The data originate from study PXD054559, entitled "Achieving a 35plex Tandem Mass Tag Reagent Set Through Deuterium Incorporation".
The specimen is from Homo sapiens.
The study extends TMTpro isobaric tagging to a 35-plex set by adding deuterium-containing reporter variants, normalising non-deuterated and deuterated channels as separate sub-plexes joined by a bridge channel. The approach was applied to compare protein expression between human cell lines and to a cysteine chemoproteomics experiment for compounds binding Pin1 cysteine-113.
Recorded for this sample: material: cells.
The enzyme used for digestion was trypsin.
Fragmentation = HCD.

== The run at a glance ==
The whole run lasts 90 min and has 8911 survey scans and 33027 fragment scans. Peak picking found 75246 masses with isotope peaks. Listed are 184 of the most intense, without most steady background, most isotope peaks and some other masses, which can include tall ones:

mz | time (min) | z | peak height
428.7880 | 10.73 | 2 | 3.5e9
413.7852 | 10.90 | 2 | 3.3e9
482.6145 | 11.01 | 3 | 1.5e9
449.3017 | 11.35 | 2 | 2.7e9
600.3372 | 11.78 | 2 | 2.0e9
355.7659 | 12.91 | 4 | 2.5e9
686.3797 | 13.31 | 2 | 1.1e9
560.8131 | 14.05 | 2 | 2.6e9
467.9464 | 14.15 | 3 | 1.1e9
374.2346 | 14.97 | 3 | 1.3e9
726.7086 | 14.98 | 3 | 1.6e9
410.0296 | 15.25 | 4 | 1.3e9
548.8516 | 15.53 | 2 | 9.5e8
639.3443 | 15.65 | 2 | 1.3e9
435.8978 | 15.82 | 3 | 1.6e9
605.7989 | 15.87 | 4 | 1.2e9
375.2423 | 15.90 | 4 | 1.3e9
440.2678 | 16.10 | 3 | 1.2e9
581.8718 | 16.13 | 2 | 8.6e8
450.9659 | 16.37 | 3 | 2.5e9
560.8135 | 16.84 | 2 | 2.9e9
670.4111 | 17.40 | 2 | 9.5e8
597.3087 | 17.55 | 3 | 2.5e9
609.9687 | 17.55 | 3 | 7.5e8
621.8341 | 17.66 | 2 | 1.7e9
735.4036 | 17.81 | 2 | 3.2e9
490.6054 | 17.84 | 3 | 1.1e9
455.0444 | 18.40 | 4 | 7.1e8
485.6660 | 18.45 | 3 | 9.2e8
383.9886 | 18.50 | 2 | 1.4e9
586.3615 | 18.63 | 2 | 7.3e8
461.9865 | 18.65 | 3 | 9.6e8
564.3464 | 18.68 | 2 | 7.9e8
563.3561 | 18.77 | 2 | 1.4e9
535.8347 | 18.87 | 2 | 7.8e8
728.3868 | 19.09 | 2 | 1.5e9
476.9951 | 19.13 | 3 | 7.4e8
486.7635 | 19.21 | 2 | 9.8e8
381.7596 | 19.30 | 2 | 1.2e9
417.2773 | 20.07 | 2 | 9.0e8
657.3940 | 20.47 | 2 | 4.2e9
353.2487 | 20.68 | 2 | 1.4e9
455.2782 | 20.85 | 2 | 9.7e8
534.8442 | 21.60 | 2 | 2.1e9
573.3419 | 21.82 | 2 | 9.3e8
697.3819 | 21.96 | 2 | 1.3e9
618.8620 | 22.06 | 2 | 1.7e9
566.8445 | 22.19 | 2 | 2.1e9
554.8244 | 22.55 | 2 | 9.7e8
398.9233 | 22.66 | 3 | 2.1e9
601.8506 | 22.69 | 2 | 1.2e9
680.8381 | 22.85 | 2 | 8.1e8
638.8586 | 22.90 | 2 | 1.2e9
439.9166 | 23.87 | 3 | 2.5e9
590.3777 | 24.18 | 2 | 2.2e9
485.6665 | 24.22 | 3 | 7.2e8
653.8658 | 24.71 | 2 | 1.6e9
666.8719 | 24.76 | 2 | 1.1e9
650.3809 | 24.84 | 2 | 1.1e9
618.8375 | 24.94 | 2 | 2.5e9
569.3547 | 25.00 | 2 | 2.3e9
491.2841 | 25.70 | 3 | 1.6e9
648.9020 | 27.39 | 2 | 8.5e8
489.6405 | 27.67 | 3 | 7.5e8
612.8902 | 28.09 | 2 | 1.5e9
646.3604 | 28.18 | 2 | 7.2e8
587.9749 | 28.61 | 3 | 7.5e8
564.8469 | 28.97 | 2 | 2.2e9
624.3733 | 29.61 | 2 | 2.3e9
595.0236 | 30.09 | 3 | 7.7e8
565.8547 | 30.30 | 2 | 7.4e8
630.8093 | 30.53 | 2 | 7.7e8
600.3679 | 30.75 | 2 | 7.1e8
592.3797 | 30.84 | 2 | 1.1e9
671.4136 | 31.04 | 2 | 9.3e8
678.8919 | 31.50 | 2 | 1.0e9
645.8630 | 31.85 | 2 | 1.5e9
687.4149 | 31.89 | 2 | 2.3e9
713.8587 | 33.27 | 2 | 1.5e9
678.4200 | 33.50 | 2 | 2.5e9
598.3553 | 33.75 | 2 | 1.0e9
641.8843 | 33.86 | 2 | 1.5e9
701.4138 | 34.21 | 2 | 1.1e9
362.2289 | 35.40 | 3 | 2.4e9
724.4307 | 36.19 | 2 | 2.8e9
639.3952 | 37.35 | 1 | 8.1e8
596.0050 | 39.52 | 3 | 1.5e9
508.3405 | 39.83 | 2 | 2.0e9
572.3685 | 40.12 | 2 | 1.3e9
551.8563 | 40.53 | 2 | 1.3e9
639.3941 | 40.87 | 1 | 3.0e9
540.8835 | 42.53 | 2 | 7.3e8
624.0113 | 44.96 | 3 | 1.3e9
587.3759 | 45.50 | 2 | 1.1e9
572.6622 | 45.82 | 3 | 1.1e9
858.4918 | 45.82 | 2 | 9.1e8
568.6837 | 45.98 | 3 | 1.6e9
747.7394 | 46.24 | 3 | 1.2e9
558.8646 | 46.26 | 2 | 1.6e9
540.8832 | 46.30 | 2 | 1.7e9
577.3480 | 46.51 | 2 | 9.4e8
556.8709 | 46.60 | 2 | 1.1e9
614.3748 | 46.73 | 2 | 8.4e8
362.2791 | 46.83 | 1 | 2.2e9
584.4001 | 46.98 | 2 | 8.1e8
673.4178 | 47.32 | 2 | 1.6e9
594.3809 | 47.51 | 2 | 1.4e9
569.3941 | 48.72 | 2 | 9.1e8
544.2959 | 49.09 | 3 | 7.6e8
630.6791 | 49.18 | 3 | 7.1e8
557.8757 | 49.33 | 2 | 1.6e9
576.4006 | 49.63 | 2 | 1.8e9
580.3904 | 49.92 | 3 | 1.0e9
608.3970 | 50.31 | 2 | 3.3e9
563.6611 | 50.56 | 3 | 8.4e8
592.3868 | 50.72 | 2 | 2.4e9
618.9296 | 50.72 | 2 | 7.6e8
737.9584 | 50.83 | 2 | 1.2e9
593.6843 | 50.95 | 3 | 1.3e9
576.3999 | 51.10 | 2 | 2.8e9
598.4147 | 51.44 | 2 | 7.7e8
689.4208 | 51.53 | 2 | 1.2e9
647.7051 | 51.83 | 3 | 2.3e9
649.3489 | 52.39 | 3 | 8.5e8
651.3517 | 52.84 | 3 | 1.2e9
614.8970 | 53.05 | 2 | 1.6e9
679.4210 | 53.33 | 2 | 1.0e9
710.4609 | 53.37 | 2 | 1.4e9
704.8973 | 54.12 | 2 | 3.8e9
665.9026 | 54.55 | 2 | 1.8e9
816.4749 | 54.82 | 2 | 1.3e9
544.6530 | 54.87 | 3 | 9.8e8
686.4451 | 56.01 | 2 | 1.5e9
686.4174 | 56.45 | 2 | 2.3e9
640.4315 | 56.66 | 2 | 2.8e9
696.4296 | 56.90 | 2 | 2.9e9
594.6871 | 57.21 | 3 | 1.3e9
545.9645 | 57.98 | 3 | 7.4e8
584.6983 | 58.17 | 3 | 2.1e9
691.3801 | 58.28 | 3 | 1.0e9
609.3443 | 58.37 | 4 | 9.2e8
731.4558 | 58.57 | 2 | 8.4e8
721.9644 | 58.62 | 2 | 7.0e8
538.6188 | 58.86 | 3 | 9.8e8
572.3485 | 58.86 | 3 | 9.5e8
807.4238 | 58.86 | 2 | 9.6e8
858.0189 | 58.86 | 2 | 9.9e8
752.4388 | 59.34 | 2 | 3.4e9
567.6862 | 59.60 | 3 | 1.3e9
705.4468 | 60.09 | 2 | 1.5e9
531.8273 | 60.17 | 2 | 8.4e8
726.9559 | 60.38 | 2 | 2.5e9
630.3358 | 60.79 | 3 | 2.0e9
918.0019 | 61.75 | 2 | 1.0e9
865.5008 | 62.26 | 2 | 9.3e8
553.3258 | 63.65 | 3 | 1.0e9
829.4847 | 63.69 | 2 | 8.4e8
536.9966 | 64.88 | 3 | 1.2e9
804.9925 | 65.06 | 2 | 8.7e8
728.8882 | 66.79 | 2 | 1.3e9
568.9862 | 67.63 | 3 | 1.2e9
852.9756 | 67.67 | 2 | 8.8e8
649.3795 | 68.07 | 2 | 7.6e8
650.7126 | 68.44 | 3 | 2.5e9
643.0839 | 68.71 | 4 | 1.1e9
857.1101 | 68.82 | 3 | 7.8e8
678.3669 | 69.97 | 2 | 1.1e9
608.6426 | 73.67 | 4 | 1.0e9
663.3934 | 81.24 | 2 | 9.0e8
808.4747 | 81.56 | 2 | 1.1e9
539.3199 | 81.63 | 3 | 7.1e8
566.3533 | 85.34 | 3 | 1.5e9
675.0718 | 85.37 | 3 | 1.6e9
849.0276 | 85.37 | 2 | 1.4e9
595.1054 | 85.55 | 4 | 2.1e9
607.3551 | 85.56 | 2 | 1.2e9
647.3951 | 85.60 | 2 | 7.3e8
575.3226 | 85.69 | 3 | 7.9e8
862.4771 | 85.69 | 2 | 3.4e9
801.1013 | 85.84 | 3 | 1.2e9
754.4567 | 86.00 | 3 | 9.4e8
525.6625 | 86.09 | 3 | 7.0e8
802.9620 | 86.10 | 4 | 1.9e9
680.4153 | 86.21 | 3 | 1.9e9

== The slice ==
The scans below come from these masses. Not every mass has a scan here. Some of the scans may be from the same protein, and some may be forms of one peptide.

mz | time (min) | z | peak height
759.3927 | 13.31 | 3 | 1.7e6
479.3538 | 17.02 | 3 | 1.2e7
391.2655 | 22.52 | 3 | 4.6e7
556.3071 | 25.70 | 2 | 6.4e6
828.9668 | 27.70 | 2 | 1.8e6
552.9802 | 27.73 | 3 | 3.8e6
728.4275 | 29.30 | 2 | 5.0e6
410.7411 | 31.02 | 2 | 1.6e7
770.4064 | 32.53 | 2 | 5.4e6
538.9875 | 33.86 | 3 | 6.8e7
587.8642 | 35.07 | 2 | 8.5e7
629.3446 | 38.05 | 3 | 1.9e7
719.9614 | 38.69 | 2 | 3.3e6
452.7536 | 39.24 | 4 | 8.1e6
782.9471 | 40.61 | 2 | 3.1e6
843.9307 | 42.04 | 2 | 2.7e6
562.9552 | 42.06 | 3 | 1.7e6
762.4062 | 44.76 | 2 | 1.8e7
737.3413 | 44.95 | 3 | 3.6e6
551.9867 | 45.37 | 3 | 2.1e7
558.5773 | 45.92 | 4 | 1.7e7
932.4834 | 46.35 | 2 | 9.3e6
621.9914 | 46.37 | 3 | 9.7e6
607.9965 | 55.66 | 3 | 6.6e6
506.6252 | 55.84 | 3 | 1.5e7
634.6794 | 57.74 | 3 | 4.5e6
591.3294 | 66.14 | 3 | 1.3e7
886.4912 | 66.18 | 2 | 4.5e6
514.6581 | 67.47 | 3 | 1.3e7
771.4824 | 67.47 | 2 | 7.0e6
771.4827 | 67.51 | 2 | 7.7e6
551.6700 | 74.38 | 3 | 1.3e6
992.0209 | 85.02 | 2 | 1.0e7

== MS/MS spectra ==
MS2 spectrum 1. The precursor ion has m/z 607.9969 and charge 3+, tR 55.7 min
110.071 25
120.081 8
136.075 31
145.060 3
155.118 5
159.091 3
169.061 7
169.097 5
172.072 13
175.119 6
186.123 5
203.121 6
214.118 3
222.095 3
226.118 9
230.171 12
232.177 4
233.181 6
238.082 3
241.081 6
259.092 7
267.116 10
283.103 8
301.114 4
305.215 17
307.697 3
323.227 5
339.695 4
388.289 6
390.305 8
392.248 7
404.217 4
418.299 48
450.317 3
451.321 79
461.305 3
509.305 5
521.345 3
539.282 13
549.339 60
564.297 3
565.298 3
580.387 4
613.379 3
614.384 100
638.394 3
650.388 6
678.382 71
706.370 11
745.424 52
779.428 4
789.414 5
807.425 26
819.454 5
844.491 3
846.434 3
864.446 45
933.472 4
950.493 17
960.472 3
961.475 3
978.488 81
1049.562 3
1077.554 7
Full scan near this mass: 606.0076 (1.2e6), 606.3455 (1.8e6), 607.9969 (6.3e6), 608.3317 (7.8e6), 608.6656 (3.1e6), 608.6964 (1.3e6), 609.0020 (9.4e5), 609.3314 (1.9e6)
Shortlist: {"[TMTpro]-LMEEGNVMYK[TMTpro]": "almost certain, 99%"}
Protein: Protein TANC1 (TANC1, Q9C0D5)
Fragment annotation: [(451.321, "y1 +K[TMTpro]"), (614.384, "y2 +Y"), (307.697, "y2++"), (745.424, "y3 +M"), (844.491, "y4 +V"), (418.299, "b1 +[TMTpro]-L"), (549.339, "b2 +M"), (678.382, "b3 +E"), (807.425, "b4 +E"), (864.446, "b5 +G"), (978.488, "b6 +N"), (1077.554, "b7 +V"), (789.414, "b4-H2O"), (846.434, "b5-H2O"), (960.472, "b6-H2O"), (390.305, "a1"), (521.345, "a2"), (650.388, "a3"), (779.428, "a4"), (950.493, "a6"), (1049.562, "a7"), (172.072, "internal-GN"), (186.123, "internal-NV-CO"), (214.118, "internal-NV"), (241.081, "internal-EE-H2O"), (259.092, "internal-EE"), (283.103, "internal-EGN-H2O"), (301.114, "internal-EGN"), (136.075, "imm Y"), (305.215, "intact tag"), (961.475, "b6-H2O M+1")]

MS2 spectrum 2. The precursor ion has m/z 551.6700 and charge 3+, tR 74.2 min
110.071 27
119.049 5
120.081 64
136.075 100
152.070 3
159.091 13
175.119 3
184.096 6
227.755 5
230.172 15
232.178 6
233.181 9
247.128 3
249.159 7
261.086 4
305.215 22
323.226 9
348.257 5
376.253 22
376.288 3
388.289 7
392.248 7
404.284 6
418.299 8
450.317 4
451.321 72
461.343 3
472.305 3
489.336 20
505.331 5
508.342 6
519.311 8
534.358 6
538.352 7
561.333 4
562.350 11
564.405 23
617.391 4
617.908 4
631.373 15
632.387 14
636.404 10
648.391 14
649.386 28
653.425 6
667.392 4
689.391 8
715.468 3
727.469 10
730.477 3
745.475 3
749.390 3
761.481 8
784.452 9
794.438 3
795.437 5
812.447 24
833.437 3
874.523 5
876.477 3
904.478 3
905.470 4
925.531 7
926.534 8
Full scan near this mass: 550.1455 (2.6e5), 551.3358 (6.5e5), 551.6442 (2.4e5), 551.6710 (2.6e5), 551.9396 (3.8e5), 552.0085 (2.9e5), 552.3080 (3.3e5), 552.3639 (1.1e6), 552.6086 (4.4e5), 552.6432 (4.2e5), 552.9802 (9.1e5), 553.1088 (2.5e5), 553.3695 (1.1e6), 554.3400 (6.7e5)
Shortlist: {"[TMTpro]-SLGSYLYLK[TMTpro] isolated at M+1": "almost certain, 99%"}
Protein: Protein TANC1 (TANC1, Q9C0D5)
Fragment annotation: [(451.321, "y1 +K[TMTpro]"), (564.405, "y2 +L"), (727.469, "y3 +Y"), (392.248, "b1 +[TMTpro]-S"), (505.331, "b2 +L"), (562.350, "b3 +G"), (649.386, "b4 +S"), (812.447, "b5 +Y"), (925.531, "b6 +L"), (631.373, "b4-H2O"), (794.438, "b5-H2O"), (534.358, "a3"), (784.452, "a5"), (136.075, "imm Y"), (305.215, "intact tag"), (795.437, "b5-H2O M+1"), (926.534, "b6 M+1")]

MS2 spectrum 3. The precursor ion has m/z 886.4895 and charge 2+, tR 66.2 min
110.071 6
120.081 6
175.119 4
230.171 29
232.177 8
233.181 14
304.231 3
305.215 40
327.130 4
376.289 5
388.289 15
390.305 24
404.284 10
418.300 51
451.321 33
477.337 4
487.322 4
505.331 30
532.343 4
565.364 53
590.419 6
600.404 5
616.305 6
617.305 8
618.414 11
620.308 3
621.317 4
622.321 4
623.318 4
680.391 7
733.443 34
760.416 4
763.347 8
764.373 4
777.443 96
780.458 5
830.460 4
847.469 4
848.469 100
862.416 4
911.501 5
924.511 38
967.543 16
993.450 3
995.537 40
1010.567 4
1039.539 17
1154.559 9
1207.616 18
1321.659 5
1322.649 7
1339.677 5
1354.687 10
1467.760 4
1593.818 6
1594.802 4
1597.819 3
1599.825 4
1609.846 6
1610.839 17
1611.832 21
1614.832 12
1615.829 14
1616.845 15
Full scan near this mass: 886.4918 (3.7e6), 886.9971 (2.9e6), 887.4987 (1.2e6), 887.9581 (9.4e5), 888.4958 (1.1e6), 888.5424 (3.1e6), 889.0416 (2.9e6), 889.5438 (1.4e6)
Shortlist: {"[TMTpro]-LSLDDFPDNK[TMTpro]": "almost certain, 99%"}
Protein: Protein TANC1 (TANC1, Q9C0D5)
Fragment annotation: [(451.321, "y1 +K[TMTpro]"), (565.364, "y2 +N"), (680.391, "y3 +D"), (777.443, "y4 +P"), (924.511, "y5 +F"), (1039.539, "y6 +D"), (1154.559, "y7 +D"), (1354.687, "y9 +SL"), (418.300, "b1 +[TMTpro]-L"), (505.331, "b2 +S"), (618.414, "b3 +L"), (733.443, "b4 +D"), (848.469, "b5 +D"), (995.537, "b6 +F"), (1207.616, "b8 +PD"), (1321.659, "b9 +N"), (760.416, "y4-NH3"), (487.322, "b2-H2O"), (600.404, "b3-H2O"), (830.460, "b5-H2O"), (390.305, "a1"), (477.337, "a2"), (590.419, "a3"), (967.543, "a6"), (327.130, "internal-PDN"), (120.081, "imm F"), (305.215, "intact tag")]

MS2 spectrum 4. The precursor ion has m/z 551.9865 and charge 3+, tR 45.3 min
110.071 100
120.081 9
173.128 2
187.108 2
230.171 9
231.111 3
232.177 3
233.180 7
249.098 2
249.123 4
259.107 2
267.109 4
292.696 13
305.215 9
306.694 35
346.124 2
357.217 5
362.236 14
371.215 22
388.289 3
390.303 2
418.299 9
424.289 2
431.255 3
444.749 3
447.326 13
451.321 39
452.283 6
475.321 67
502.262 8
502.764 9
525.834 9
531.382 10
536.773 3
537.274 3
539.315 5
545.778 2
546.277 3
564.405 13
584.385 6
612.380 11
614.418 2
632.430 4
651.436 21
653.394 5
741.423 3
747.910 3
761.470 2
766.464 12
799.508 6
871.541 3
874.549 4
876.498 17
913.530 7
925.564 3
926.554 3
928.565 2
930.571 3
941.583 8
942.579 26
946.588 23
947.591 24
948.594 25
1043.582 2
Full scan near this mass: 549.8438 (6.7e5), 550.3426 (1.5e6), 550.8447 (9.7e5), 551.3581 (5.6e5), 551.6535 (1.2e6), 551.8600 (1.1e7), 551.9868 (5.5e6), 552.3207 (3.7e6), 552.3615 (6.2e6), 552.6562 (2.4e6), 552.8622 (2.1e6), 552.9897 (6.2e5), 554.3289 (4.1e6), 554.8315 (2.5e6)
Shortlist: {"[TMTpro]-GLHEFDSLK[TMTpro]": "almost certain, 99%"}
Protein: Phosphatidylinositol 4,5-bisphosphate 3-kinase catalytic subunit beta isoform (PIK3CB, P42338)
Fragment annotation: [(451.321, "y1 +K[TMTpro]"), (564.405, "y2 +L"), (651.436, "y3 +S"), (766.464, "y4 +D"), (913.530, "y5 +F"), (362.236, "b1 +[TMTpro]-G"), (475.321, "b2 +L"), (612.380, "b3 +H"), (306.694, "b3++"), (741.423, "b4 +E"), (371.215, "b4++"), (444.749, "b5++ +F"), (502.262, "b6++ +D"), (545.778, "b7++ +S"), (536.773, "b7-H2O++"), (447.326, "a2"), (584.385, "a3"), (249.098, "internal-HE-H2O"), (267.109, "internal-HE"), (110.071, "imm H"), (120.081, "imm F"), (305.215, "intact tag"), (502.764, "b6++ M+1"), (537.274, "b7-H2O++ M+1")]

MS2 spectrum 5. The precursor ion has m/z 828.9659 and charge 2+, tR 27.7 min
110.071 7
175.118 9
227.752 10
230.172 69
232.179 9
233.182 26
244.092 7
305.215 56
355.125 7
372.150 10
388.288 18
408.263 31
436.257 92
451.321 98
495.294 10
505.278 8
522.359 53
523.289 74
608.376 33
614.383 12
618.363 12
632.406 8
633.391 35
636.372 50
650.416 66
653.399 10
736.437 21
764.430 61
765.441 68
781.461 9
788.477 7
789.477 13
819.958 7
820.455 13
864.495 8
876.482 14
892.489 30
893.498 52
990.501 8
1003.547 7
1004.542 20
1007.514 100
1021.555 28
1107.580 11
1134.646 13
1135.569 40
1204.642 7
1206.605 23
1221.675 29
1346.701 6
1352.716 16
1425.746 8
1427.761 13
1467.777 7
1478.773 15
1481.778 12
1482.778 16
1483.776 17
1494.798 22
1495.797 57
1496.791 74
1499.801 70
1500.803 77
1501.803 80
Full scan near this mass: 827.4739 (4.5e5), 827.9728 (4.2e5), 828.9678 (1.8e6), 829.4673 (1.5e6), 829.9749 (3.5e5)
Shortlist: {"[TMTpro]-MSLQQDQAK[TMTpro]": "almost certain, 99%"}
Protein: E3 ubiquitin-protein ligase MYCBP2 (MYCBP2, O75592)
Fragment annotation: [(451.321, "y1 +K[TMTpro]"), (522.359, "y2 +A"), (650.416, "y3 +Q"), (765.441, "y4 +D"), (893.498, "y5 +Q"), (1021.555, "y6 +Q"), (1134.646, "y7 +L"), (1221.675, "y8 +S"), (436.257, "b1 +[TMTpro]-M"), (523.289, "b2 +S"), (636.372, "b3 +L"), (764.430, "b4 +Q"), (892.489, "b5 +Q"), (1007.514, "b6 +D"), (1135.569, "b7 +Q"), (1206.605, "b8 +A"), (632.406, "y3-H2O"), (633.391, "y3-NH3"), (876.482, "y5-NH3"), (1003.547, "y6-H2O"), (1004.542, "y6-NH3"), (1204.642, "y8-NH3"), (505.278, "b2-H2O"), (618.363, "b3-H2O"), (990.501, "b6-NH3"), (408.263, "a1"), (495.294, "a2"), (608.376, "a3"), (736.437, "a4"), (864.495, "a5"), (1107.580, "a7"), (819.958, "parent-H2O++"), (820.455, "parent-NH3++"), (244.092, "internal-QD"), (372.150, "internal-QQD"), (305.215, "intact tag")]

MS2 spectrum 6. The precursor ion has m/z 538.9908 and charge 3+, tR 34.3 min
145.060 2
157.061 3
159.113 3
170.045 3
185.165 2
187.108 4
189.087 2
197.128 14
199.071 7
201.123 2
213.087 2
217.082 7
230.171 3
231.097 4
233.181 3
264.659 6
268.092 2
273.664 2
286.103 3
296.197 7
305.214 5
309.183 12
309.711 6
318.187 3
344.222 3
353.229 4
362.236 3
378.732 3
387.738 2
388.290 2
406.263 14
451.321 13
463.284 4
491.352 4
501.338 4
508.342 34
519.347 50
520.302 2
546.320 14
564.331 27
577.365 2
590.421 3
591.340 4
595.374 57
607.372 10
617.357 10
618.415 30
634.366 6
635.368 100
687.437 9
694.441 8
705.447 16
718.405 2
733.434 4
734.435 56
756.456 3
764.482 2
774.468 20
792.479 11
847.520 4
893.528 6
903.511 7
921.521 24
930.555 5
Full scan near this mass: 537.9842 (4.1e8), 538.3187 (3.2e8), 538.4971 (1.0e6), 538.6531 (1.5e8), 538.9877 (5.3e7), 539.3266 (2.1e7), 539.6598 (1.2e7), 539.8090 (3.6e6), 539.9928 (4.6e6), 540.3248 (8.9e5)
Shortlist: {"[TMTpro]-TIVSSEVSGK[TMTpro]": "almost certain, 99%"}
Protein: Phosphatidylinositol 4,5-bisphosphate 3-kinase catalytic subunit beta isoform (PIK3CB, P42338)
Fragment annotation: [(451.321, "y1 +K[TMTpro]"), (508.342, "y2 +G"), (595.374, "y3 +S"), (694.441, "y4 +V"), (406.263, "b1 +[TMTpro]-T"), (519.347, "b2 +I"), (618.415, "b3 +V"), (705.447, "b4 +S"), (792.479, "b5 +S"), (921.521, "b6 +E"), (577.365, "y3-H2O"), (501.338, "b2-H2O"), (687.437, "b4-H2O"), (774.468, "b5-H2O"), (903.511, "b6-H2O"), (491.352, "a2"), (590.421, "a3"), (764.482, "a5"), (893.528, "a6"), (145.060, "internal-SG"), (159.113, "internal-VS-CO"), (187.108, "internal-VS"), (189.087, "internal-SE-CO"), (199.071, "internal-SE-H2O"), (217.082, "internal-SE"), (305.214, "intact tag")]

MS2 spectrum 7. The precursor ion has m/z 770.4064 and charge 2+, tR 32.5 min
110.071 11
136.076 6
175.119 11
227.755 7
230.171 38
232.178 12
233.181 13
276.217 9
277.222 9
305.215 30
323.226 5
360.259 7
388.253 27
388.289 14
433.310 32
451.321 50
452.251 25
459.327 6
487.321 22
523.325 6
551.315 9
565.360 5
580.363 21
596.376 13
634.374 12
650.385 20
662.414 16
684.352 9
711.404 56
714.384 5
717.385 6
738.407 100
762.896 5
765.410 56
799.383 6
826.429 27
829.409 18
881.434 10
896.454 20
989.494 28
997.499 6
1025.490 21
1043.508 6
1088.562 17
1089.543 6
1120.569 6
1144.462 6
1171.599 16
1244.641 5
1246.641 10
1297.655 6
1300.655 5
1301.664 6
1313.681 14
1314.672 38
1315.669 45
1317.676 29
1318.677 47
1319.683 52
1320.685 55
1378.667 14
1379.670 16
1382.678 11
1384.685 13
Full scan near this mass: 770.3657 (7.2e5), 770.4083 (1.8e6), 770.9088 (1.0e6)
Shortlist: {"[TMTpro]-M[Oxidation]VYDMEK[TMTpro]": "almost certain, 99%"}
Protein: Nicastrin (NCSTN, Q92542)
Fragment annotation: [(451.321, "y1 +K[TMTpro]"), (580.363, "y2 +E"), (711.404, "y3 +M"), (826.429, "y4 +D"), (989.494, "y5 +Y"), (1088.562, "y6 +V"), (452.251, "b1 +[TMTpro]-M[Oxidation]"), (551.315, "b2 +V"), (714.384, "b3 +Y"), (829.409, "b4 +D"), (433.310, "y1-H2O"), (487.321, "b2-CH4SO"), (650.385, "b3-CH4SO"), (765.410, "b4-CH4SO"), (896.454, "b5-CH4SO"), (1025.490, "b6-CH4SO"), (523.325, "a2"), (738.407, "parent-CH4SO++"), (136.076, "imm Y"), (305.215, "intact tag")]

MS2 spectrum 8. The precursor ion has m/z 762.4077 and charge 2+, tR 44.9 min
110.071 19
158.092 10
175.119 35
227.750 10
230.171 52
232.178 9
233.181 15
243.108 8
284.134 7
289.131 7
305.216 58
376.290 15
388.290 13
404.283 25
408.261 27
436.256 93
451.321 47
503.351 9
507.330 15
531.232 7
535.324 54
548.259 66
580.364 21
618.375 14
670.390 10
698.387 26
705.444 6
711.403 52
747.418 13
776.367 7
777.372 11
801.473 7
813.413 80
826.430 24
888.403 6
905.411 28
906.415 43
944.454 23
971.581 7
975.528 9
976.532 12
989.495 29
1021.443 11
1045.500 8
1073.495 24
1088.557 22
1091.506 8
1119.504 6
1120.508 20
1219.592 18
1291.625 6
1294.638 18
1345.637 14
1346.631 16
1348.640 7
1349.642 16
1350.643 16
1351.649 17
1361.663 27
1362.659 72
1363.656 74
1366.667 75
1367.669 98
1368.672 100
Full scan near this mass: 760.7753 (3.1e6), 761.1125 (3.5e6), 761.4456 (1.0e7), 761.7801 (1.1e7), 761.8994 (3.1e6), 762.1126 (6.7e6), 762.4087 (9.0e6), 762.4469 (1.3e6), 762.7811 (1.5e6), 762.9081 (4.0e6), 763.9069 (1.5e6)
Compared with scan 7, this peptide measures about 16.00 Da lighter. Shared peaks include scan 7's y1, y2, y3, y4, y5 and y6. Moved by the same mass: scan 7's b1 to 436.256, b2 to 535.324, b3 to 698.387, b4 to 813.413.
Shortlist: {"[TMTpro]-MVYDMEK[TMTpro]": "almost certain, 99%"}
Protein: Nicastrin (NCSTN, Q92542)
Fragment annotation: [(451.321, "y1 +K[TMTpro]"), (580.364, "y2 +E"), (711.403, "y3 +M"), (826.430, "y4 +D"), (989.495, "y5 +Y"), (1088.557, "y6 +V"), (436.256, "b1 +[TMTpro]-M"), (535.324, "b2 +V"), (698.387, "b3 +Y"), (813.413, "b4 +D"), (944.454, "b5 +M"), (1073.495, "b6 +E"), (408.261, "a1"), (507.330, "a2"), (670.390, "a3"), (1045.500, "a6"), (305.216, "intact tag")]
Probably mixed in: [TMTpro]-VVDELDNQMR, charge 2, m/z 761.90; its peaks: y1 175.119, b2 503.351, y4 548.259, b3 618.375, b4 747.418, y7 905.411, b6 975.528, y9 1119.504

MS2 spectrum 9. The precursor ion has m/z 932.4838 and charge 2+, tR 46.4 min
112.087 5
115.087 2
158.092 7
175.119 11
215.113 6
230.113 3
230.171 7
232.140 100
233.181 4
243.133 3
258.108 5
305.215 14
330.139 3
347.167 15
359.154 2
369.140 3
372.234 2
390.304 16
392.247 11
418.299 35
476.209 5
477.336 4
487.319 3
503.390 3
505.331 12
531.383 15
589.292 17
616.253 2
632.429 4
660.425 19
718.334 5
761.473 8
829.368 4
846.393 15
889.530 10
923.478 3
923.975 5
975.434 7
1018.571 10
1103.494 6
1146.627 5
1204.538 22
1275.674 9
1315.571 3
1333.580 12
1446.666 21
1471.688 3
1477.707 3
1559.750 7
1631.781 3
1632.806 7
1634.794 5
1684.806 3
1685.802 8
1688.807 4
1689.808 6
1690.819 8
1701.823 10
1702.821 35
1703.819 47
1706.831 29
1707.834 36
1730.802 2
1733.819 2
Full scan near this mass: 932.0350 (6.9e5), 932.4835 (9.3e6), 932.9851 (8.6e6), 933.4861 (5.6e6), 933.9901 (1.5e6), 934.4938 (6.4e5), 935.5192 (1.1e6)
Shortlist: {"[TMTpro]-LLETQEQEIEDGR": "almost certain, 99%"}
Protein: Kinesin-like protein KIF15 (KIF15, Q9NS87)
Fragment annotation: [(175.119, "y1 +R"), (232.140, "y2 +G"), (347.167, "y3 +D"), (476.209, "y4 +E"), (589.292, "y5 +I"), (718.334, "y6 +E"), (846.393, "y7 +Q"), (975.434, "y8 +E"), (1103.494, "y9 +Q"), (1204.538, "y10 +T"), (1333.580, "y11 +E"), (1446.666, "y12 +L"), (418.299, "b1 +[TMTpro]-L"), (531.383, "b2 +L"), (660.425, "b3 +E"), (761.473, "b4 +T"), (889.530, "b5 +Q"), (1018.571, "b6 +E"), (1146.627, "b7 +Q"), (1275.674, "b8 +E"), (158.092, "y1-NH3"), (215.113, "y2-NH3"), (330.139, "y3-NH3"), (829.368, "y7-NH3"), (1315.571, "y11-H2O"), (390.304, "a1"), (503.390, "a2"), (632.429, "a3"), (923.478, "parent-H2O++"), (923.975, "parent-NH3++"), (230.113, "internal-TQ"), (243.133, "internal-LE"), (258.108, "internal-QE"), (359.154, "internal-ETQ"), (112.087, "imm R-NH3"), (305.215, "intact tag")]

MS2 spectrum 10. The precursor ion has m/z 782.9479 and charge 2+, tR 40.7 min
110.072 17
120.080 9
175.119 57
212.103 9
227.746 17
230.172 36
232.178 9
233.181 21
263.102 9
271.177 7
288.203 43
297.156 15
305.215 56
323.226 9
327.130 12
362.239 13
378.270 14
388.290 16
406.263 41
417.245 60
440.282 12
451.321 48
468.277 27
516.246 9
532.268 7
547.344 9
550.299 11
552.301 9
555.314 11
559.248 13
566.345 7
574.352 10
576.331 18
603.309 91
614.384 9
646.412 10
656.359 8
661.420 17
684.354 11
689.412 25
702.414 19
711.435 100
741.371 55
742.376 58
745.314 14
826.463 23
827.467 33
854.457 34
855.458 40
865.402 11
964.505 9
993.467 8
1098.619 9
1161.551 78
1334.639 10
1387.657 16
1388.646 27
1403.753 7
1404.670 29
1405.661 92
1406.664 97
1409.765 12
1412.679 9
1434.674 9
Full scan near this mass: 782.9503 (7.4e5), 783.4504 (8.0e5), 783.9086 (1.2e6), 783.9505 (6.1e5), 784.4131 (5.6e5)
Shortlist: {"[TMTpro]-YSEGIPYK[TMTpro]": "almost certain, 99%"}
Protein: BCLAF1 and THRAP3 family member 3 (BCLAF3, A2AJT9)
Fragment annotation: [(451.321, "y1 +K[TMTpro]"), (614.384, "y2 +Y"), (711.435, "y3 +P"), (468.277, "b1 +[TMTpro]-Y"), (555.314, "b2 +S"), (684.354, "b3 +E"), (741.371, "b4 +G"), (854.457, "b5 +I"), (440.282, "a1"), (656.359, "a3"), (826.463, "a5"), (305.215, "intact tag")]

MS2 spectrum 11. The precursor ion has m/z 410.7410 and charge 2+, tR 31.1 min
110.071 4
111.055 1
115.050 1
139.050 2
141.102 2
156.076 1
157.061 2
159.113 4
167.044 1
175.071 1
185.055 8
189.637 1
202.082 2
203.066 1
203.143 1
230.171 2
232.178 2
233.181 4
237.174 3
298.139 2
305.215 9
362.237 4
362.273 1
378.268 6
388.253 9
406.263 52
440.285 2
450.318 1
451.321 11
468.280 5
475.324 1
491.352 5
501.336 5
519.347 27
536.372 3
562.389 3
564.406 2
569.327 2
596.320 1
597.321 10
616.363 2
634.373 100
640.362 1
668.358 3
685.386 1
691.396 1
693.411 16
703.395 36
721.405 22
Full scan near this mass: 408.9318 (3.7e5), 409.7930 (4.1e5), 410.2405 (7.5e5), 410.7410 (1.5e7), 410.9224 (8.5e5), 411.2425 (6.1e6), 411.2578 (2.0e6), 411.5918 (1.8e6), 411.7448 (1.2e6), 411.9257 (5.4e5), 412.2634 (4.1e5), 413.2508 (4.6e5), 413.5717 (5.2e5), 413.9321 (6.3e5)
Shortlist: unassigned

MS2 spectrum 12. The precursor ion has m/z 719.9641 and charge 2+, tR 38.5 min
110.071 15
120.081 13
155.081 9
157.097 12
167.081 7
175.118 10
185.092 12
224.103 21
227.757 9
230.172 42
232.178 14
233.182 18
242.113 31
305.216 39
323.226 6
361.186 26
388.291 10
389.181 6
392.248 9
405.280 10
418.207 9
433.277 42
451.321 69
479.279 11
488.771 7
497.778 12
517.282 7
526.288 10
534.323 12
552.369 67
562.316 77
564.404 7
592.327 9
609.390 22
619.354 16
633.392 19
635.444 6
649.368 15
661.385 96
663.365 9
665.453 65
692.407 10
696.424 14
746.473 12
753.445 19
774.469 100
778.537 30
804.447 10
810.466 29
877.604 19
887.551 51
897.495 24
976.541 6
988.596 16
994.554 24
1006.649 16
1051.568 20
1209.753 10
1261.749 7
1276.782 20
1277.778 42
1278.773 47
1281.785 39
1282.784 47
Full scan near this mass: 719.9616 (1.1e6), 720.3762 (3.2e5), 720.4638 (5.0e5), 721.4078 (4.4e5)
Shortlist: {"[TMTpro]-QEVIITK[TMTpro]": "highly likely, 90%"}
Protein: Helicase-like transcription factor (HLTF, Q14527)
Fragment annotation: [(451.321, "y1 +K[TMTpro]"), (552.369, "y2 +T"), (665.453, "y3 +I"), (778.537, "y4 +I"), (877.604, "y5 +V"), (1006.649, "y6 +E"), (433.277, "b1 +[TMTpro]-Q"), (562.316, "b2 +E"), (661.385, "b3 +V"), (774.469, "b4 +I"), (887.551, "b5 +I"), (988.596, "b6 +T"), (405.280, "a1"), (534.323, "a2"), (633.392, "a3"), (746.473, "a4"), (305.216, "intact tag")]

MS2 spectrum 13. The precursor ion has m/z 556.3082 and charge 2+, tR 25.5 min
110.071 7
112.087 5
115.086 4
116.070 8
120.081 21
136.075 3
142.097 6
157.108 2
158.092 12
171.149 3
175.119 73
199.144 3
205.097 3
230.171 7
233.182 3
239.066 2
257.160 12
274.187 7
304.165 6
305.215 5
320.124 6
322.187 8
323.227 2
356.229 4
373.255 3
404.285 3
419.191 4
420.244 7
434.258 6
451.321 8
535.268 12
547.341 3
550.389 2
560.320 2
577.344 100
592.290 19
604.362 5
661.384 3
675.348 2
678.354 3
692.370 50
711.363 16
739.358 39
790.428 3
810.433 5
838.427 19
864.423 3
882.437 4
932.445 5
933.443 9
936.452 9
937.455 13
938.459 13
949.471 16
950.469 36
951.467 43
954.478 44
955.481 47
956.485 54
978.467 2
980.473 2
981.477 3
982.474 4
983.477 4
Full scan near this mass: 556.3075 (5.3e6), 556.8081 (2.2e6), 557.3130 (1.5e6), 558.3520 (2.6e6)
Shortlist: {"[TMTpro]-DDGFVVR": "almost certain, 99%"}
Protein: E3 ubiquitin-protein ligase MYCBP2 (MYCBP2, O75592)
Fragment annotation: [(175.119, "y1 +R"), (274.187, "y2 +V"), (373.255, "y3 +V"), (577.344, "y5 +GF"), (692.370, "y6 +D"), (420.244, "b1 +[TMTpro]-D"), (535.268, "b2 +D"), (592.290, "b3 +G"), (739.358, "b4 +F"), (838.427, "b5 +V"), (157.108, "y1-H2O"), (158.092, "y1-NH3"), (257.160, "y2-NH3"), (356.229, "y3-NH3"), (560.320, "y5-NH3"), (675.348, "y6-NH3"), (711.363, "a4"), (810.433, "a5"), (171.149, "internal-VV-CO"), (199.144, "internal-VV"), (205.097, "internal-GF"), (304.165, "internal-GFV"), (320.124, "internal-DGF"), (419.191, "internal-DGFV"), (112.087, "imm R-NH3"), (120.081, "imm F"), (305.215, "intact tag")]

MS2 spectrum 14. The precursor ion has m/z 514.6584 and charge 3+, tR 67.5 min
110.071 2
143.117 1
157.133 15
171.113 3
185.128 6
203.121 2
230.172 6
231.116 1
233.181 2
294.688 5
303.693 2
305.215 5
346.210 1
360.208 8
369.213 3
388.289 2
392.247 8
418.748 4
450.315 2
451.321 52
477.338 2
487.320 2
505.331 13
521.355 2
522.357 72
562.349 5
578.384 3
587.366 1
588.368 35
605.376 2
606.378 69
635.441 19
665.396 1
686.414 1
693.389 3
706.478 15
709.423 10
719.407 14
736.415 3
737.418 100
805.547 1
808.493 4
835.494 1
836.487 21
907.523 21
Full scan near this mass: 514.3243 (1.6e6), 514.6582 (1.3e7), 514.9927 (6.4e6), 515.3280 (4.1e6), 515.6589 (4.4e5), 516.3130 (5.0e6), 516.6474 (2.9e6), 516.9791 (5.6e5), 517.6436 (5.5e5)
Shortlist: {"[TMTpro]-SLTMVALAK[TMTpro]": "almost certain, 99%"}
Protein: Serine beta-lactamase-like protein LACTB, mitochondrial (LACTB, P83111)
Fragment annotation: [(451.321, "y1 +K[TMTpro]"), (522.357, "y2 +A"), (635.441, "y3 +L"), (706.478, "y4 +A"), (805.547, "y5 +V"), (392.247, "b1 +[TMTpro]-S"), (505.331, "b2 +L"), (606.378, "b3 +T"), (737.418, "b4 +M"), (836.487, "b5 +V"), (907.523, "b6 +A"), (487.320, "b2-H2O"), (588.368, "b3-H2O"), (719.407, "b4-H2O"), (477.338, "a2"), (578.384, "a3"), (709.423, "a4"), (808.493, "a5"), (143.117, "internal-VA-CO"), (157.133, "internal-AL-CO"), (171.113, "internal-VA"), (185.128, "internal-AL"), (203.121, "internal-MV-CO"), (231.116, "internal-MV"), (305.215, "intact tag")]

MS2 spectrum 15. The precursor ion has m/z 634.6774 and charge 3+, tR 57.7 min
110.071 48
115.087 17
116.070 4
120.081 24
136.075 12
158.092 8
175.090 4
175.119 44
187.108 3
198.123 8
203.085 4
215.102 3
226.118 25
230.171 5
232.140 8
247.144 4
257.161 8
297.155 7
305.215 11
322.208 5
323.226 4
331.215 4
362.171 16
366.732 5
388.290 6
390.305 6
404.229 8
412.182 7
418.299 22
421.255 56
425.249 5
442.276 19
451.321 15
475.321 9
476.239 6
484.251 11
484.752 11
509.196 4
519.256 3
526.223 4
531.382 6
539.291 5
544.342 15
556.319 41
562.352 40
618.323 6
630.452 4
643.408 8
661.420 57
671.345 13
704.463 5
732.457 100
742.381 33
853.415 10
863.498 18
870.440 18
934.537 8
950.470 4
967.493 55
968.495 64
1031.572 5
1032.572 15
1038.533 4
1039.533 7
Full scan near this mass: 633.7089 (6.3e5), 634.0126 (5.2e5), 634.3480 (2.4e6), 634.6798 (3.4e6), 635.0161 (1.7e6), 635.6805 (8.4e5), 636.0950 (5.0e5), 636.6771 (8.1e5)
Shortlist: {"[TMTpro]-IGSVAMAPQADNPLGR isolated at M+1": "almost certain, 99%"}
Protein: Intermembrane lipid transfer protein VPS13B (VPS13B, Q7Z7G8)
Fragment annotation: [(175.119, "y1 +R"), (232.140, "y2 +G"), (442.276, "y4 +PL"), (556.319, "y5 +N"), (671.345, "y6 +D"), (742.381, "y7 +A"), (870.440, "y8 +Q"), (967.493, "y9 +P"), (484.251, "y9++"), (1038.533, "y10 +A"), (476.239, "y14+++"), (418.299, "b1 +[TMTpro]-I"), (475.321, "b2 +G"), (562.352, "b3 +S"), (661.420, "b4 +V"), (732.457, "b5 +A"), (863.498, "b6 +M"), (934.537, "b7 +A"), (158.092, "y1-NH3"), (425.249, "y4-NH3"), (539.291, "y5-NH3"), (853.415, "y8-NH3"), (950.470, "y9-NH3"), (544.342, "b3-H2O"), (643.408, "b4-H2O"), (390.305, "a1"), (704.463, "a5"), (175.090, "internal-AM-CO"), (187.108, "internal-SV"), (198.123, "internal-PQ-CO"), (203.085, "internal-AM"), (226.118, "internal-PQ"), (297.155, "internal-APQ"), (412.182, "internal-PQAD"), (526.223, "internal-PQADN"), (305.215, "intact tag"), (484.752, "y9++ M+1"), (968.495, "y9 M+1"), (1039.533, "y10 M+1")]

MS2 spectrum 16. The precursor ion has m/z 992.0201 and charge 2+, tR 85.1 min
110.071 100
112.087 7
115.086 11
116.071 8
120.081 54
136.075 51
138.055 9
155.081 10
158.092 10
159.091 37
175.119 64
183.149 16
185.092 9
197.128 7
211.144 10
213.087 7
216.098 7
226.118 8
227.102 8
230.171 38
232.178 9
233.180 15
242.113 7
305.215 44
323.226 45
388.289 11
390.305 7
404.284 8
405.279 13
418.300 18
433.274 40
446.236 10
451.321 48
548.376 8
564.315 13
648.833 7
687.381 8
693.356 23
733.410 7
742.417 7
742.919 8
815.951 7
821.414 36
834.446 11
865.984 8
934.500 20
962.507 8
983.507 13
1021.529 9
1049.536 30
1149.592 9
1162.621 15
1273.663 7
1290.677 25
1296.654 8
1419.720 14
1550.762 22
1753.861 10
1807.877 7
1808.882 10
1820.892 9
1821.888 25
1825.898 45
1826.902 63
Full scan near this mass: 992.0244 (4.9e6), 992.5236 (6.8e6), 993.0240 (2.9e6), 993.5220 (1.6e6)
Shortlist: {"[TMTpro]-QMEQISQFLQAAER": "almost certain, 99%"}
Protein: Transgelin-2 (TAGLN2, P37802)
Fragment annotation: [(175.119, "y1 +R"), (446.236, "y4 +AAE"), (687.381, "y6 +LQ"), (834.446, "y7 +F"), (962.507, "y8 +Q"), (1049.536, "y9 +S"), (1162.621, "y10 +I"), (1290.677, "y11 +Q"), (1419.720, "y12 +E"), (1550.762, "y13 +M"), (433.274, "b1 +[TMTpro]-Q"), (564.315, "b2 +M"), (693.356, "b3 +E"), (821.414, "b4 +Q"), (934.500, "b5 +I"), (1021.529, "b6 +S"), (1149.592, "b7 +Q"), (1296.654, "b8 +F"), (158.092, "y1-NH3"), (1273.663, "y11-NH3"), (405.279, "a1"), (983.507, "parent-NH3++"), (112.087, "imm R-NH3"), (120.081, "imm F"), (305.215, "intact tag")]

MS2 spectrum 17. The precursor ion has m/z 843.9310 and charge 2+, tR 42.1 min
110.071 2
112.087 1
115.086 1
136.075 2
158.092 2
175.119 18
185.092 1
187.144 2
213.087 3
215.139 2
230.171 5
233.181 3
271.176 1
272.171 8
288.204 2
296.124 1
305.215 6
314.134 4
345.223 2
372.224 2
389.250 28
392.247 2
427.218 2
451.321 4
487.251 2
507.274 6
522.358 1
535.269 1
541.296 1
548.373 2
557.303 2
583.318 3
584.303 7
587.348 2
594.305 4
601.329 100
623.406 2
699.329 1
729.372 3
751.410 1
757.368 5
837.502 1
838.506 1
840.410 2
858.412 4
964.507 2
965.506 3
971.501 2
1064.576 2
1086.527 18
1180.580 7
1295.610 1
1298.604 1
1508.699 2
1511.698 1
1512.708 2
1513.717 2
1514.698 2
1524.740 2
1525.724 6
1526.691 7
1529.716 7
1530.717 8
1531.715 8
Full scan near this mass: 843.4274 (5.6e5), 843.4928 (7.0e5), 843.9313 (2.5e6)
Shortlist: {"[TMTpro]-SDSYTLDPDTLR": "almost certain, 99%"}
Protein: E3 ubiquitin-protein ligase MYCBP2 (MYCBP2, O75592)
Fragment annotation: [(175.119, "y1 +R"), (288.204, "y2 +L"), (389.250, "y3 +T"), (601.329, "y5 +PD"), (1180.580, "y10"), (1295.610, "y11 +D"), (392.247, "b1 +[TMTpro]-S"), (507.274, "b2 +D"), (594.305, "b3 +S"), (757.368, "b4 +Y"), (858.412, "b5 +T"), (971.501, "b6 +L"), (1086.527, "b7 +D"), (1298.604, "b9 +PD"), (158.092, "y1-NH3"), (271.176, "y2-NH3"), (372.224, "y3-NH3"), (487.251, "y4-NH3"), (583.318, "y5-H2O"), (584.303, "y5-NH3"), (699.329, "y6-NH3"), (840.410, "b5-H2O"), (729.372, "a4"), (185.092, "internal-DP-CO"), (187.144, "internal-TL-CO"), (213.087, "internal-DP"), (215.139, "internal-TL"), (296.124, "internal-PDT-H2O"), (314.134, "internal-PDT"), (427.218, "internal-TLDP"), (112.087, "imm R-NH3"), (136.075, "imm Y"), (305.215, "intact tag")]

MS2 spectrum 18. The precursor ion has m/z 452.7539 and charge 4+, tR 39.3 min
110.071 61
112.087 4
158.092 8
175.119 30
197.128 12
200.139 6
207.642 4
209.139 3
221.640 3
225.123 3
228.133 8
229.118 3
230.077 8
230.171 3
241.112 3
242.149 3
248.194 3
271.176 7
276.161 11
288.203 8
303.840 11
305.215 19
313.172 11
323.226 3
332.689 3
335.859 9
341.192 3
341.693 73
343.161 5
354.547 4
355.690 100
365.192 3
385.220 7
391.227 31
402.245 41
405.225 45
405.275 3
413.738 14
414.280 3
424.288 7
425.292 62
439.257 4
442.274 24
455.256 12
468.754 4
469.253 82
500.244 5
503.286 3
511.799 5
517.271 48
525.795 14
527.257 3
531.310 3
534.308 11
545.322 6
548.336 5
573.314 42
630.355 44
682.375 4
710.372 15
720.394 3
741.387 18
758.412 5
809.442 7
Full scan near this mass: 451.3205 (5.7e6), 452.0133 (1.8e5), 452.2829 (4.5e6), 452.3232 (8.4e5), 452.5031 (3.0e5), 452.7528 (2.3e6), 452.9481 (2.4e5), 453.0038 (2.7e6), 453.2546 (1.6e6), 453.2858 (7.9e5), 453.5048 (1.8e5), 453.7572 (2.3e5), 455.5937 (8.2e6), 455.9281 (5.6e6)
Shortlist: {"[TMTpro]-HMHVQLQLDNLR": "almost certain, 99%"}
Protein: Kinesin-like protein KIF15 (KIF15, Q9NS87)
Fragment annotation: [(175.119, "y1 +R"), (288.203, "y2 +L"), (402.245, "y3 +N"), (517.271, "y4 +D"), (630.355, "y5 +L"), (758.412, "y6 +Q"), (442.274, "b1 +[TMTpro]-H"), (221.640, "b1++"), (573.314, "b2 +M"), (710.372, "b3 +H"), (355.690, "b3++"), (809.442, "b4 +V"), (405.225, "b4++"), (469.253, "b5++ +Q"), (313.172, "b5+++"), (525.795, "b6++ +L"), (158.092, "y1-NH3"), (271.176, "y2-NH3"), (385.220, "y3-NH3"), (500.244, "y4-NH3"), (741.387, "y6-NH3"), (414.280, "a1"), (545.322, "a2"), (682.375, "a3"), (200.139, "internal-VQ-CO"), (228.133, "internal-VQ"), (229.118, "internal-LD"), (230.077, "internal-DN"), (242.149, "internal-QL"), (343.161, "internal-LDN"), (365.192, "internal-HVQ"), (110.071, "imm H"), (112.087, "imm R-NH3"), (305.215, "intact tag")]

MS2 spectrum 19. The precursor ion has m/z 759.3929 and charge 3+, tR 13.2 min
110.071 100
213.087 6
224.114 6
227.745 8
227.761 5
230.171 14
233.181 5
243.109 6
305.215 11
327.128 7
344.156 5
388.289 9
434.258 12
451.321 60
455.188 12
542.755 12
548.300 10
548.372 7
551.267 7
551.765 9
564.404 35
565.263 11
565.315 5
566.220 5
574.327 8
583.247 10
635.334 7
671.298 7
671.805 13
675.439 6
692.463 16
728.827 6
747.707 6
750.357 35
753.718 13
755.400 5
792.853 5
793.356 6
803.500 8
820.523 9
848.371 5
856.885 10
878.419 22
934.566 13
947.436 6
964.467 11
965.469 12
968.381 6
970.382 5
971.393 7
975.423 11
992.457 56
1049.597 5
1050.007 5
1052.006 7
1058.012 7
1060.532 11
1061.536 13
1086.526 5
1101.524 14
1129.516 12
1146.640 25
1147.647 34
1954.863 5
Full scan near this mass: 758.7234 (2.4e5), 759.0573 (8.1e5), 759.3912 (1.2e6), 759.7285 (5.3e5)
Shortlist: {"[TMTpro]-ENSDQNHPDNQQLK[TMTpro] isolated at M+1": "almost certain, 99%"}
Protein: Kinesin-like protein KIF15 (KIF15, Q9NS87)
Fragment annotation: [(451.321, "y1 +K[TMTpro]"), (564.404, "y2 +L"), (692.463, "y3 +Q"), (820.523, "y4 +Q"), (934.566, "y5 +N"), (1049.597, "y6 +D"), (1146.640, "y7 +P"), (434.258, "b1 +[TMTpro]-E"), (548.300, "b2 +N"), (635.334, "b3 +S"), (750.357, "b4 +D"), (878.419, "b5 +Q"), (992.457, "b6 +N"), (1129.516, "b7 +H"), (565.263, "b7++"), (671.298, "b9++ +PD"), (675.439, "y3-NH3"), (803.500, "y4-NH3"), (565.315, "y7-NH3++"), (975.423, "b6-NH3"), (964.467, "a6"), (1101.524, "a7"), (213.087, "internal-PD"), (243.109, "internal-QN"), (327.128, "internal-PDN"), (455.188, "internal-PDNQ"), (583.247, "internal-PDNQQ"), (110.071, "imm H"), (305.215, "intact tag"), (671.805, "b9++ M+1"), (965.469, "a6 M+1"), (1147.647, "y7 M+1")]

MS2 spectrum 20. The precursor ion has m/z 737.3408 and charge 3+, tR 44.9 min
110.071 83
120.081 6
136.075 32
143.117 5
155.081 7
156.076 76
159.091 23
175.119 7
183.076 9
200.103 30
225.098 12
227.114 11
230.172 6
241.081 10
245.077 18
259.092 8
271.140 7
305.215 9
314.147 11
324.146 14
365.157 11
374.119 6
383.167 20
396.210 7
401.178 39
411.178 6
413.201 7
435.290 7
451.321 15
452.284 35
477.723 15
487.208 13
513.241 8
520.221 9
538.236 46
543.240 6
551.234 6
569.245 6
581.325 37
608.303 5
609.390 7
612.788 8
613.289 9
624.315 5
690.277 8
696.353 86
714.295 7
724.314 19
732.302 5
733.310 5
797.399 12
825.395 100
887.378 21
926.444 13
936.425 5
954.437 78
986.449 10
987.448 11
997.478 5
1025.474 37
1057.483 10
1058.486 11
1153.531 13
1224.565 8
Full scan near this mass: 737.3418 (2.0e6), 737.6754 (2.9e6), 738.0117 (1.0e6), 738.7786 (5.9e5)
Shortlist: {"[TMTpro]-FEDEEAQAVYWHSSAH": "almost certain, 99%"}
Protein: Threonine--tRNA ligase 1, cytoplasmic (TARS1, P26639)
Fragment annotation: [(156.076, "y1 +H"), (227.114, "y2 +A"), (314.147, "y3 +S"), (401.178, "y4 +S"), (538.236, "y5 +H"), (724.314, "y6 +W"), (887.378, "y7 +Y"), (986.449, "y8 +V"), (1057.483, "y9 +A"), (452.284, "b1 +[TMTpro]-F"), (581.325, "b2 +E"), (696.353, "b3 +D"), (825.395, "b4 +E"), (954.437, "b5 +E"), (1025.474, "b6 +A"), (1153.531, "b7 +Q"), (1224.565, "b8 +A"), (383.167, "y4-H2O"), (520.221, "y5-H2O"), (936.425, "b5-H2O"), (797.399, "a4"), (926.444, "a5"), (997.478, "a6"), (200.103, "internal-AQ"), (225.098, "internal-HS"), (241.081, "internal-EE-H2O"), (245.077, "internal-ED"), (259.092, "internal-EE"), (271.140, "internal-AQA"), (324.146, "internal-WH"), (374.119, "internal-EDE"), (411.178, "internal-WHS"), (487.208, "internal-YWH"), (110.071, "imm H"), (120.081, "imm F"), (136.075, "imm Y"), (159.091, "imm W"), (305.215, "intact tag"), (987.448, "y8 M+1"), (1058.486, "y9 M+1")]

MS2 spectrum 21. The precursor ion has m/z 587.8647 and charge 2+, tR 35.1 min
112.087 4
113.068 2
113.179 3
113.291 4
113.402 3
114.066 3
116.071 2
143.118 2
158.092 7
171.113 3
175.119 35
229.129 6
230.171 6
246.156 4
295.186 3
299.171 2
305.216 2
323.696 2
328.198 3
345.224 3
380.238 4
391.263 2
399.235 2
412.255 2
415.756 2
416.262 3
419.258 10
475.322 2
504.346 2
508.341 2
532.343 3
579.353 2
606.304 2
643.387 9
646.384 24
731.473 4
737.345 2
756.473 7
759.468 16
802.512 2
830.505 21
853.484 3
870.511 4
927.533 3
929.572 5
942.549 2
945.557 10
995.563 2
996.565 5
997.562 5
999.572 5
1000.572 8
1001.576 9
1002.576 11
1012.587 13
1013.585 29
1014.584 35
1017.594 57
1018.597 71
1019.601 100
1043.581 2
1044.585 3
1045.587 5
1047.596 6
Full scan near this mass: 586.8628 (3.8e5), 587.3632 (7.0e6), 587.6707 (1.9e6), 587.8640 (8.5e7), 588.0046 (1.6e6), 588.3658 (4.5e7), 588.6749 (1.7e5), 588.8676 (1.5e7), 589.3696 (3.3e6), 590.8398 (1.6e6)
Shortlist: {"[TMTpro]-NLGGLAVAR": "almost certain, 99%"}
Protein: Transgelin-2 (TAGLN2, P37802)
Fragment annotation: [(175.119, "y1 +R"), (246.156, "y2 +A"), (345.224, "y3 +V"), (416.262, "y4 +A"), (643.387, "y7 +GGL"), (756.473, "y8 +L"), (419.258, "b1 +[TMTpro]-N"), (532.343, "b2 +L"), (646.384, "b4 +GG"), (759.468, "b5 +L"), (830.505, "b6 +A"), (929.572, "b7 +V"), (158.092, "y1-NH3"), (229.129, "y2-NH3"), (328.198, "y3-NH3"), (399.235, "y4-NH3"), (391.263, "a1"), (504.346, "a2"), (731.473, "a5"), (802.512, "a6"), (579.353, "parent-NH3++"), (299.171, "internal-GGLA"), (112.087, "imm R-NH3"), (305.216, "intact tag")]

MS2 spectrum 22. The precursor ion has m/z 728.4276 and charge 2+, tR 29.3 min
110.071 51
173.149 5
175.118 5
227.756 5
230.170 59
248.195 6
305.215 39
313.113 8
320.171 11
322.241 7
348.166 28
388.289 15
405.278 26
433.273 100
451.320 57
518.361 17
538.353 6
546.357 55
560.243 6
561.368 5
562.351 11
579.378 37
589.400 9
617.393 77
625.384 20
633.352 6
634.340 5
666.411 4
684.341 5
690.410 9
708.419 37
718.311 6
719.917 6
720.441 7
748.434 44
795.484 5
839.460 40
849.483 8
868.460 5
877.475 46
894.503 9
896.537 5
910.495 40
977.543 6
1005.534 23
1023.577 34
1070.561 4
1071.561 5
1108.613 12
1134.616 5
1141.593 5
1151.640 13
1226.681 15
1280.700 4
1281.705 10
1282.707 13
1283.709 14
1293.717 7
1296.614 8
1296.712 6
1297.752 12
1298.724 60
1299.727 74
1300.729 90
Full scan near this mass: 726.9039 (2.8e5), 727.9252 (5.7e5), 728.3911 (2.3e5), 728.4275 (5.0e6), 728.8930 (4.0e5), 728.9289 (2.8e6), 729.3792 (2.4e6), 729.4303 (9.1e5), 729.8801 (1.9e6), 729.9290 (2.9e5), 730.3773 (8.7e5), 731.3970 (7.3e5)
Shortlist: {"[TMTpro]-QLAMEQK[TMTpro]": "almost certain, 99%"}
Protein: Dachshund homolog 1 (DACH1, Q9UI36)
Fragment annotation: [(451.320, "y1 +K[TMTpro]"), (579.378, "y2 +Q"), (708.419, "y3 +E"), (839.460, "y4 +M"), (910.495, "y5 +A"), (1023.577, "y6 +L"), (433.273, "b1 +[TMTpro]-Q"), (546.357, "b2 +L"), (617.393, "b3 +A"), (748.434, "b4 +M"), (877.475, "b5 +E"), (1005.534, "b6 +Q"), (561.368, "y2-H2O"), (562.351, "y2-NH3"), (690.410, "y3-H2O"), (405.278, "a1"), (518.361, "a2"), (589.400, "a3"), (720.441, "a4"), (849.483, "a5"), (977.543, "a6"), (719.917, "parent-NH3++"), (305.215, "intact tag")]

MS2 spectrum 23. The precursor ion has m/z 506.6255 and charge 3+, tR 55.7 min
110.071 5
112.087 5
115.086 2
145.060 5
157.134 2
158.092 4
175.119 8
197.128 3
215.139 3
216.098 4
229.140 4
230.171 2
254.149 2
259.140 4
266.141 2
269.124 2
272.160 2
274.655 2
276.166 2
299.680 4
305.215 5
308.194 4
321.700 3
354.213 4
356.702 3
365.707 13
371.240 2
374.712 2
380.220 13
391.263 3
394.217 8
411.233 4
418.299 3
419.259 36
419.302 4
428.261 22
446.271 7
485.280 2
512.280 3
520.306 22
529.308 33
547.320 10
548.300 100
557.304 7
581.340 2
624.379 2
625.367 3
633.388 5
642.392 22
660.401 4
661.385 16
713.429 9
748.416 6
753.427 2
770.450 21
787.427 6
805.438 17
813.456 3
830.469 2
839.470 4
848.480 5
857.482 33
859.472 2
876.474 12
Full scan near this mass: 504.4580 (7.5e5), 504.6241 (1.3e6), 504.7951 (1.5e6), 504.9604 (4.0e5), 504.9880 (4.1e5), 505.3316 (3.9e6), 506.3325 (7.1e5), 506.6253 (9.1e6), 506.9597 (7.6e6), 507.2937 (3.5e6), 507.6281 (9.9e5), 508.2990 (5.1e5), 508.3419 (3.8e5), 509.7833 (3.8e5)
Shortlist: none found

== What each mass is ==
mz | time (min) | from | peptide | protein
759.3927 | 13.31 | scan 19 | [TMTpro]-ENSDQNHPDNQQLK[TMTpro] isolated at M+1 | KIF15
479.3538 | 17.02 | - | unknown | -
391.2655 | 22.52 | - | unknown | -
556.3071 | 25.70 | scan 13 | [TMTpro]-DDGFVVR | MYCBP2
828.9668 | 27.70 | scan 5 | [TMTpro]-MSLQQDQAK[TMTpro] | MYCBP2
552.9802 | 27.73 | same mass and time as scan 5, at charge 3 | [TMTpro]-MSLQQDQAK[TMTpro] | MYCBP2
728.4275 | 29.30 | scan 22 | [TMTpro]-QLAMEQK[TMTpro] | DACH1
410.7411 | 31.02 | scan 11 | unknown | -
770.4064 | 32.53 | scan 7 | [TMTpro]-M[Oxidation]VYDMEK[TMTpro] | NCSTN
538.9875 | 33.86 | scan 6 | [TMTpro]-TIVSSEVSGK[TMTpro] | PIK3CB
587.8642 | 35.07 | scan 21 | [TMTpro]-NLGGLAVAR | TAGLN2
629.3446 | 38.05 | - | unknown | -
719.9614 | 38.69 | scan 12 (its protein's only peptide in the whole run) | [TMTpro]-QEVIITK[TMTpro] | HLTF (rests on one peptide)
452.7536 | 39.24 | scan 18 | [TMTpro]-HMHVQLQLDNLR | KIF15
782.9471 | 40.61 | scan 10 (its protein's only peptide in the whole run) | [TMTpro]-YSEGIPYK[TMTpro] | BCLAF3 (rests on one peptide)
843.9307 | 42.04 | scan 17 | [TMTpro]-SDSYTLDPDTLR | MYCBP2
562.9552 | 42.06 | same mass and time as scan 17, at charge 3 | [TMTpro]-SDSYTLDPDTLR | MYCBP2
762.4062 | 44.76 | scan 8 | [TMTpro]-MVYDMEK[TMTpro] | NCSTN
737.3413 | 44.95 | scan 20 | [TMTpro]-FEDEEAQAVYWHSSAH | TARS1
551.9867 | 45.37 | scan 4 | [TMTpro]-GLHEFDSLK[TMTpro] | PIK3CB
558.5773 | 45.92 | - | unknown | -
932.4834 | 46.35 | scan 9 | [TMTpro]-LLETQEQEIEDGR | KIF15
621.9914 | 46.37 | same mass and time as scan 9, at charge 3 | [TMTpro]-LLETQEQEIEDGR | KIF15
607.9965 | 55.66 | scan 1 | [TMTpro]-LMEEGNVMYK[TMTpro] | TANC1
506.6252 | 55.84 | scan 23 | unknown | -
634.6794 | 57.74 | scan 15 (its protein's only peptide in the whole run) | [TMTpro]-IGSVAMAPQADNPLGR isolated at M+1 | VPS13B (rests on one peptide)
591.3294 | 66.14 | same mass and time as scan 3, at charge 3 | [TMTpro]-LSLDDFPDNK[TMTpro] | TANC1
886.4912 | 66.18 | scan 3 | [TMTpro]-LSLDDFPDNK[TMTpro] | TANC1
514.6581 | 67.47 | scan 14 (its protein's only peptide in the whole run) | [TMTpro]-SLTMVALAK[TMTpro] | LACTB (rests on one peptide)
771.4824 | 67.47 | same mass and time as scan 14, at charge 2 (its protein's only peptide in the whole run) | [TMTpro]-SLTMVALAK[TMTpro] | LACTB (rests on one peptide)
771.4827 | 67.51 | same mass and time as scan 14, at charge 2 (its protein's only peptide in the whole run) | [TMTpro]-SLTMVALAK[TMTpro] | LACTB (rests on one peptide)
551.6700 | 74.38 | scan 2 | [TMTpro]-SLGSYLYLK[TMTpro] isolated at M+1 | TANC1
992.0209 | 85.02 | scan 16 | [TMTpro]-QMEQISQFLQAAER | TAGLN2

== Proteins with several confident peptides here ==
- Scans 1, 2 and 3: 3 peptides of Protein TANC1 (TANC1, Q9C0D5). These scans cover residues 645-654, 700-708 and 1292-1301 of its 1861 residues.
- Scans 4 and 6: 2 peptides of Phosphatidylinositol 4,5-bisphosphate 3-kinase catalytic subunit beta isoform (PIK3CB, P42338). These scans cover residues 133-141 and 367-376 of its 1070 residues.
- Scans 5, 13 and 17: 3 peptides of E3 ubiquitin-protein ligase MYCBP2 (MYCBP2, O75592). These scans cover residues 477-483, 2318-2326 and 2871-2882 of its 4678 residues.
- Scans 9, 18 and 19: 3 peptides of Kinesin-like protein KIF15 (KIF15, Q9NS87). These scans cover residues 839-850, 1155-1167 and 1230-1243 of its 1388 residues.
- Scans 16 and 21: 2 peptides of Transgelin-2 (TAGLN2, P37802). These scans cover residues 89-102 and 131-139 of its 199 residues.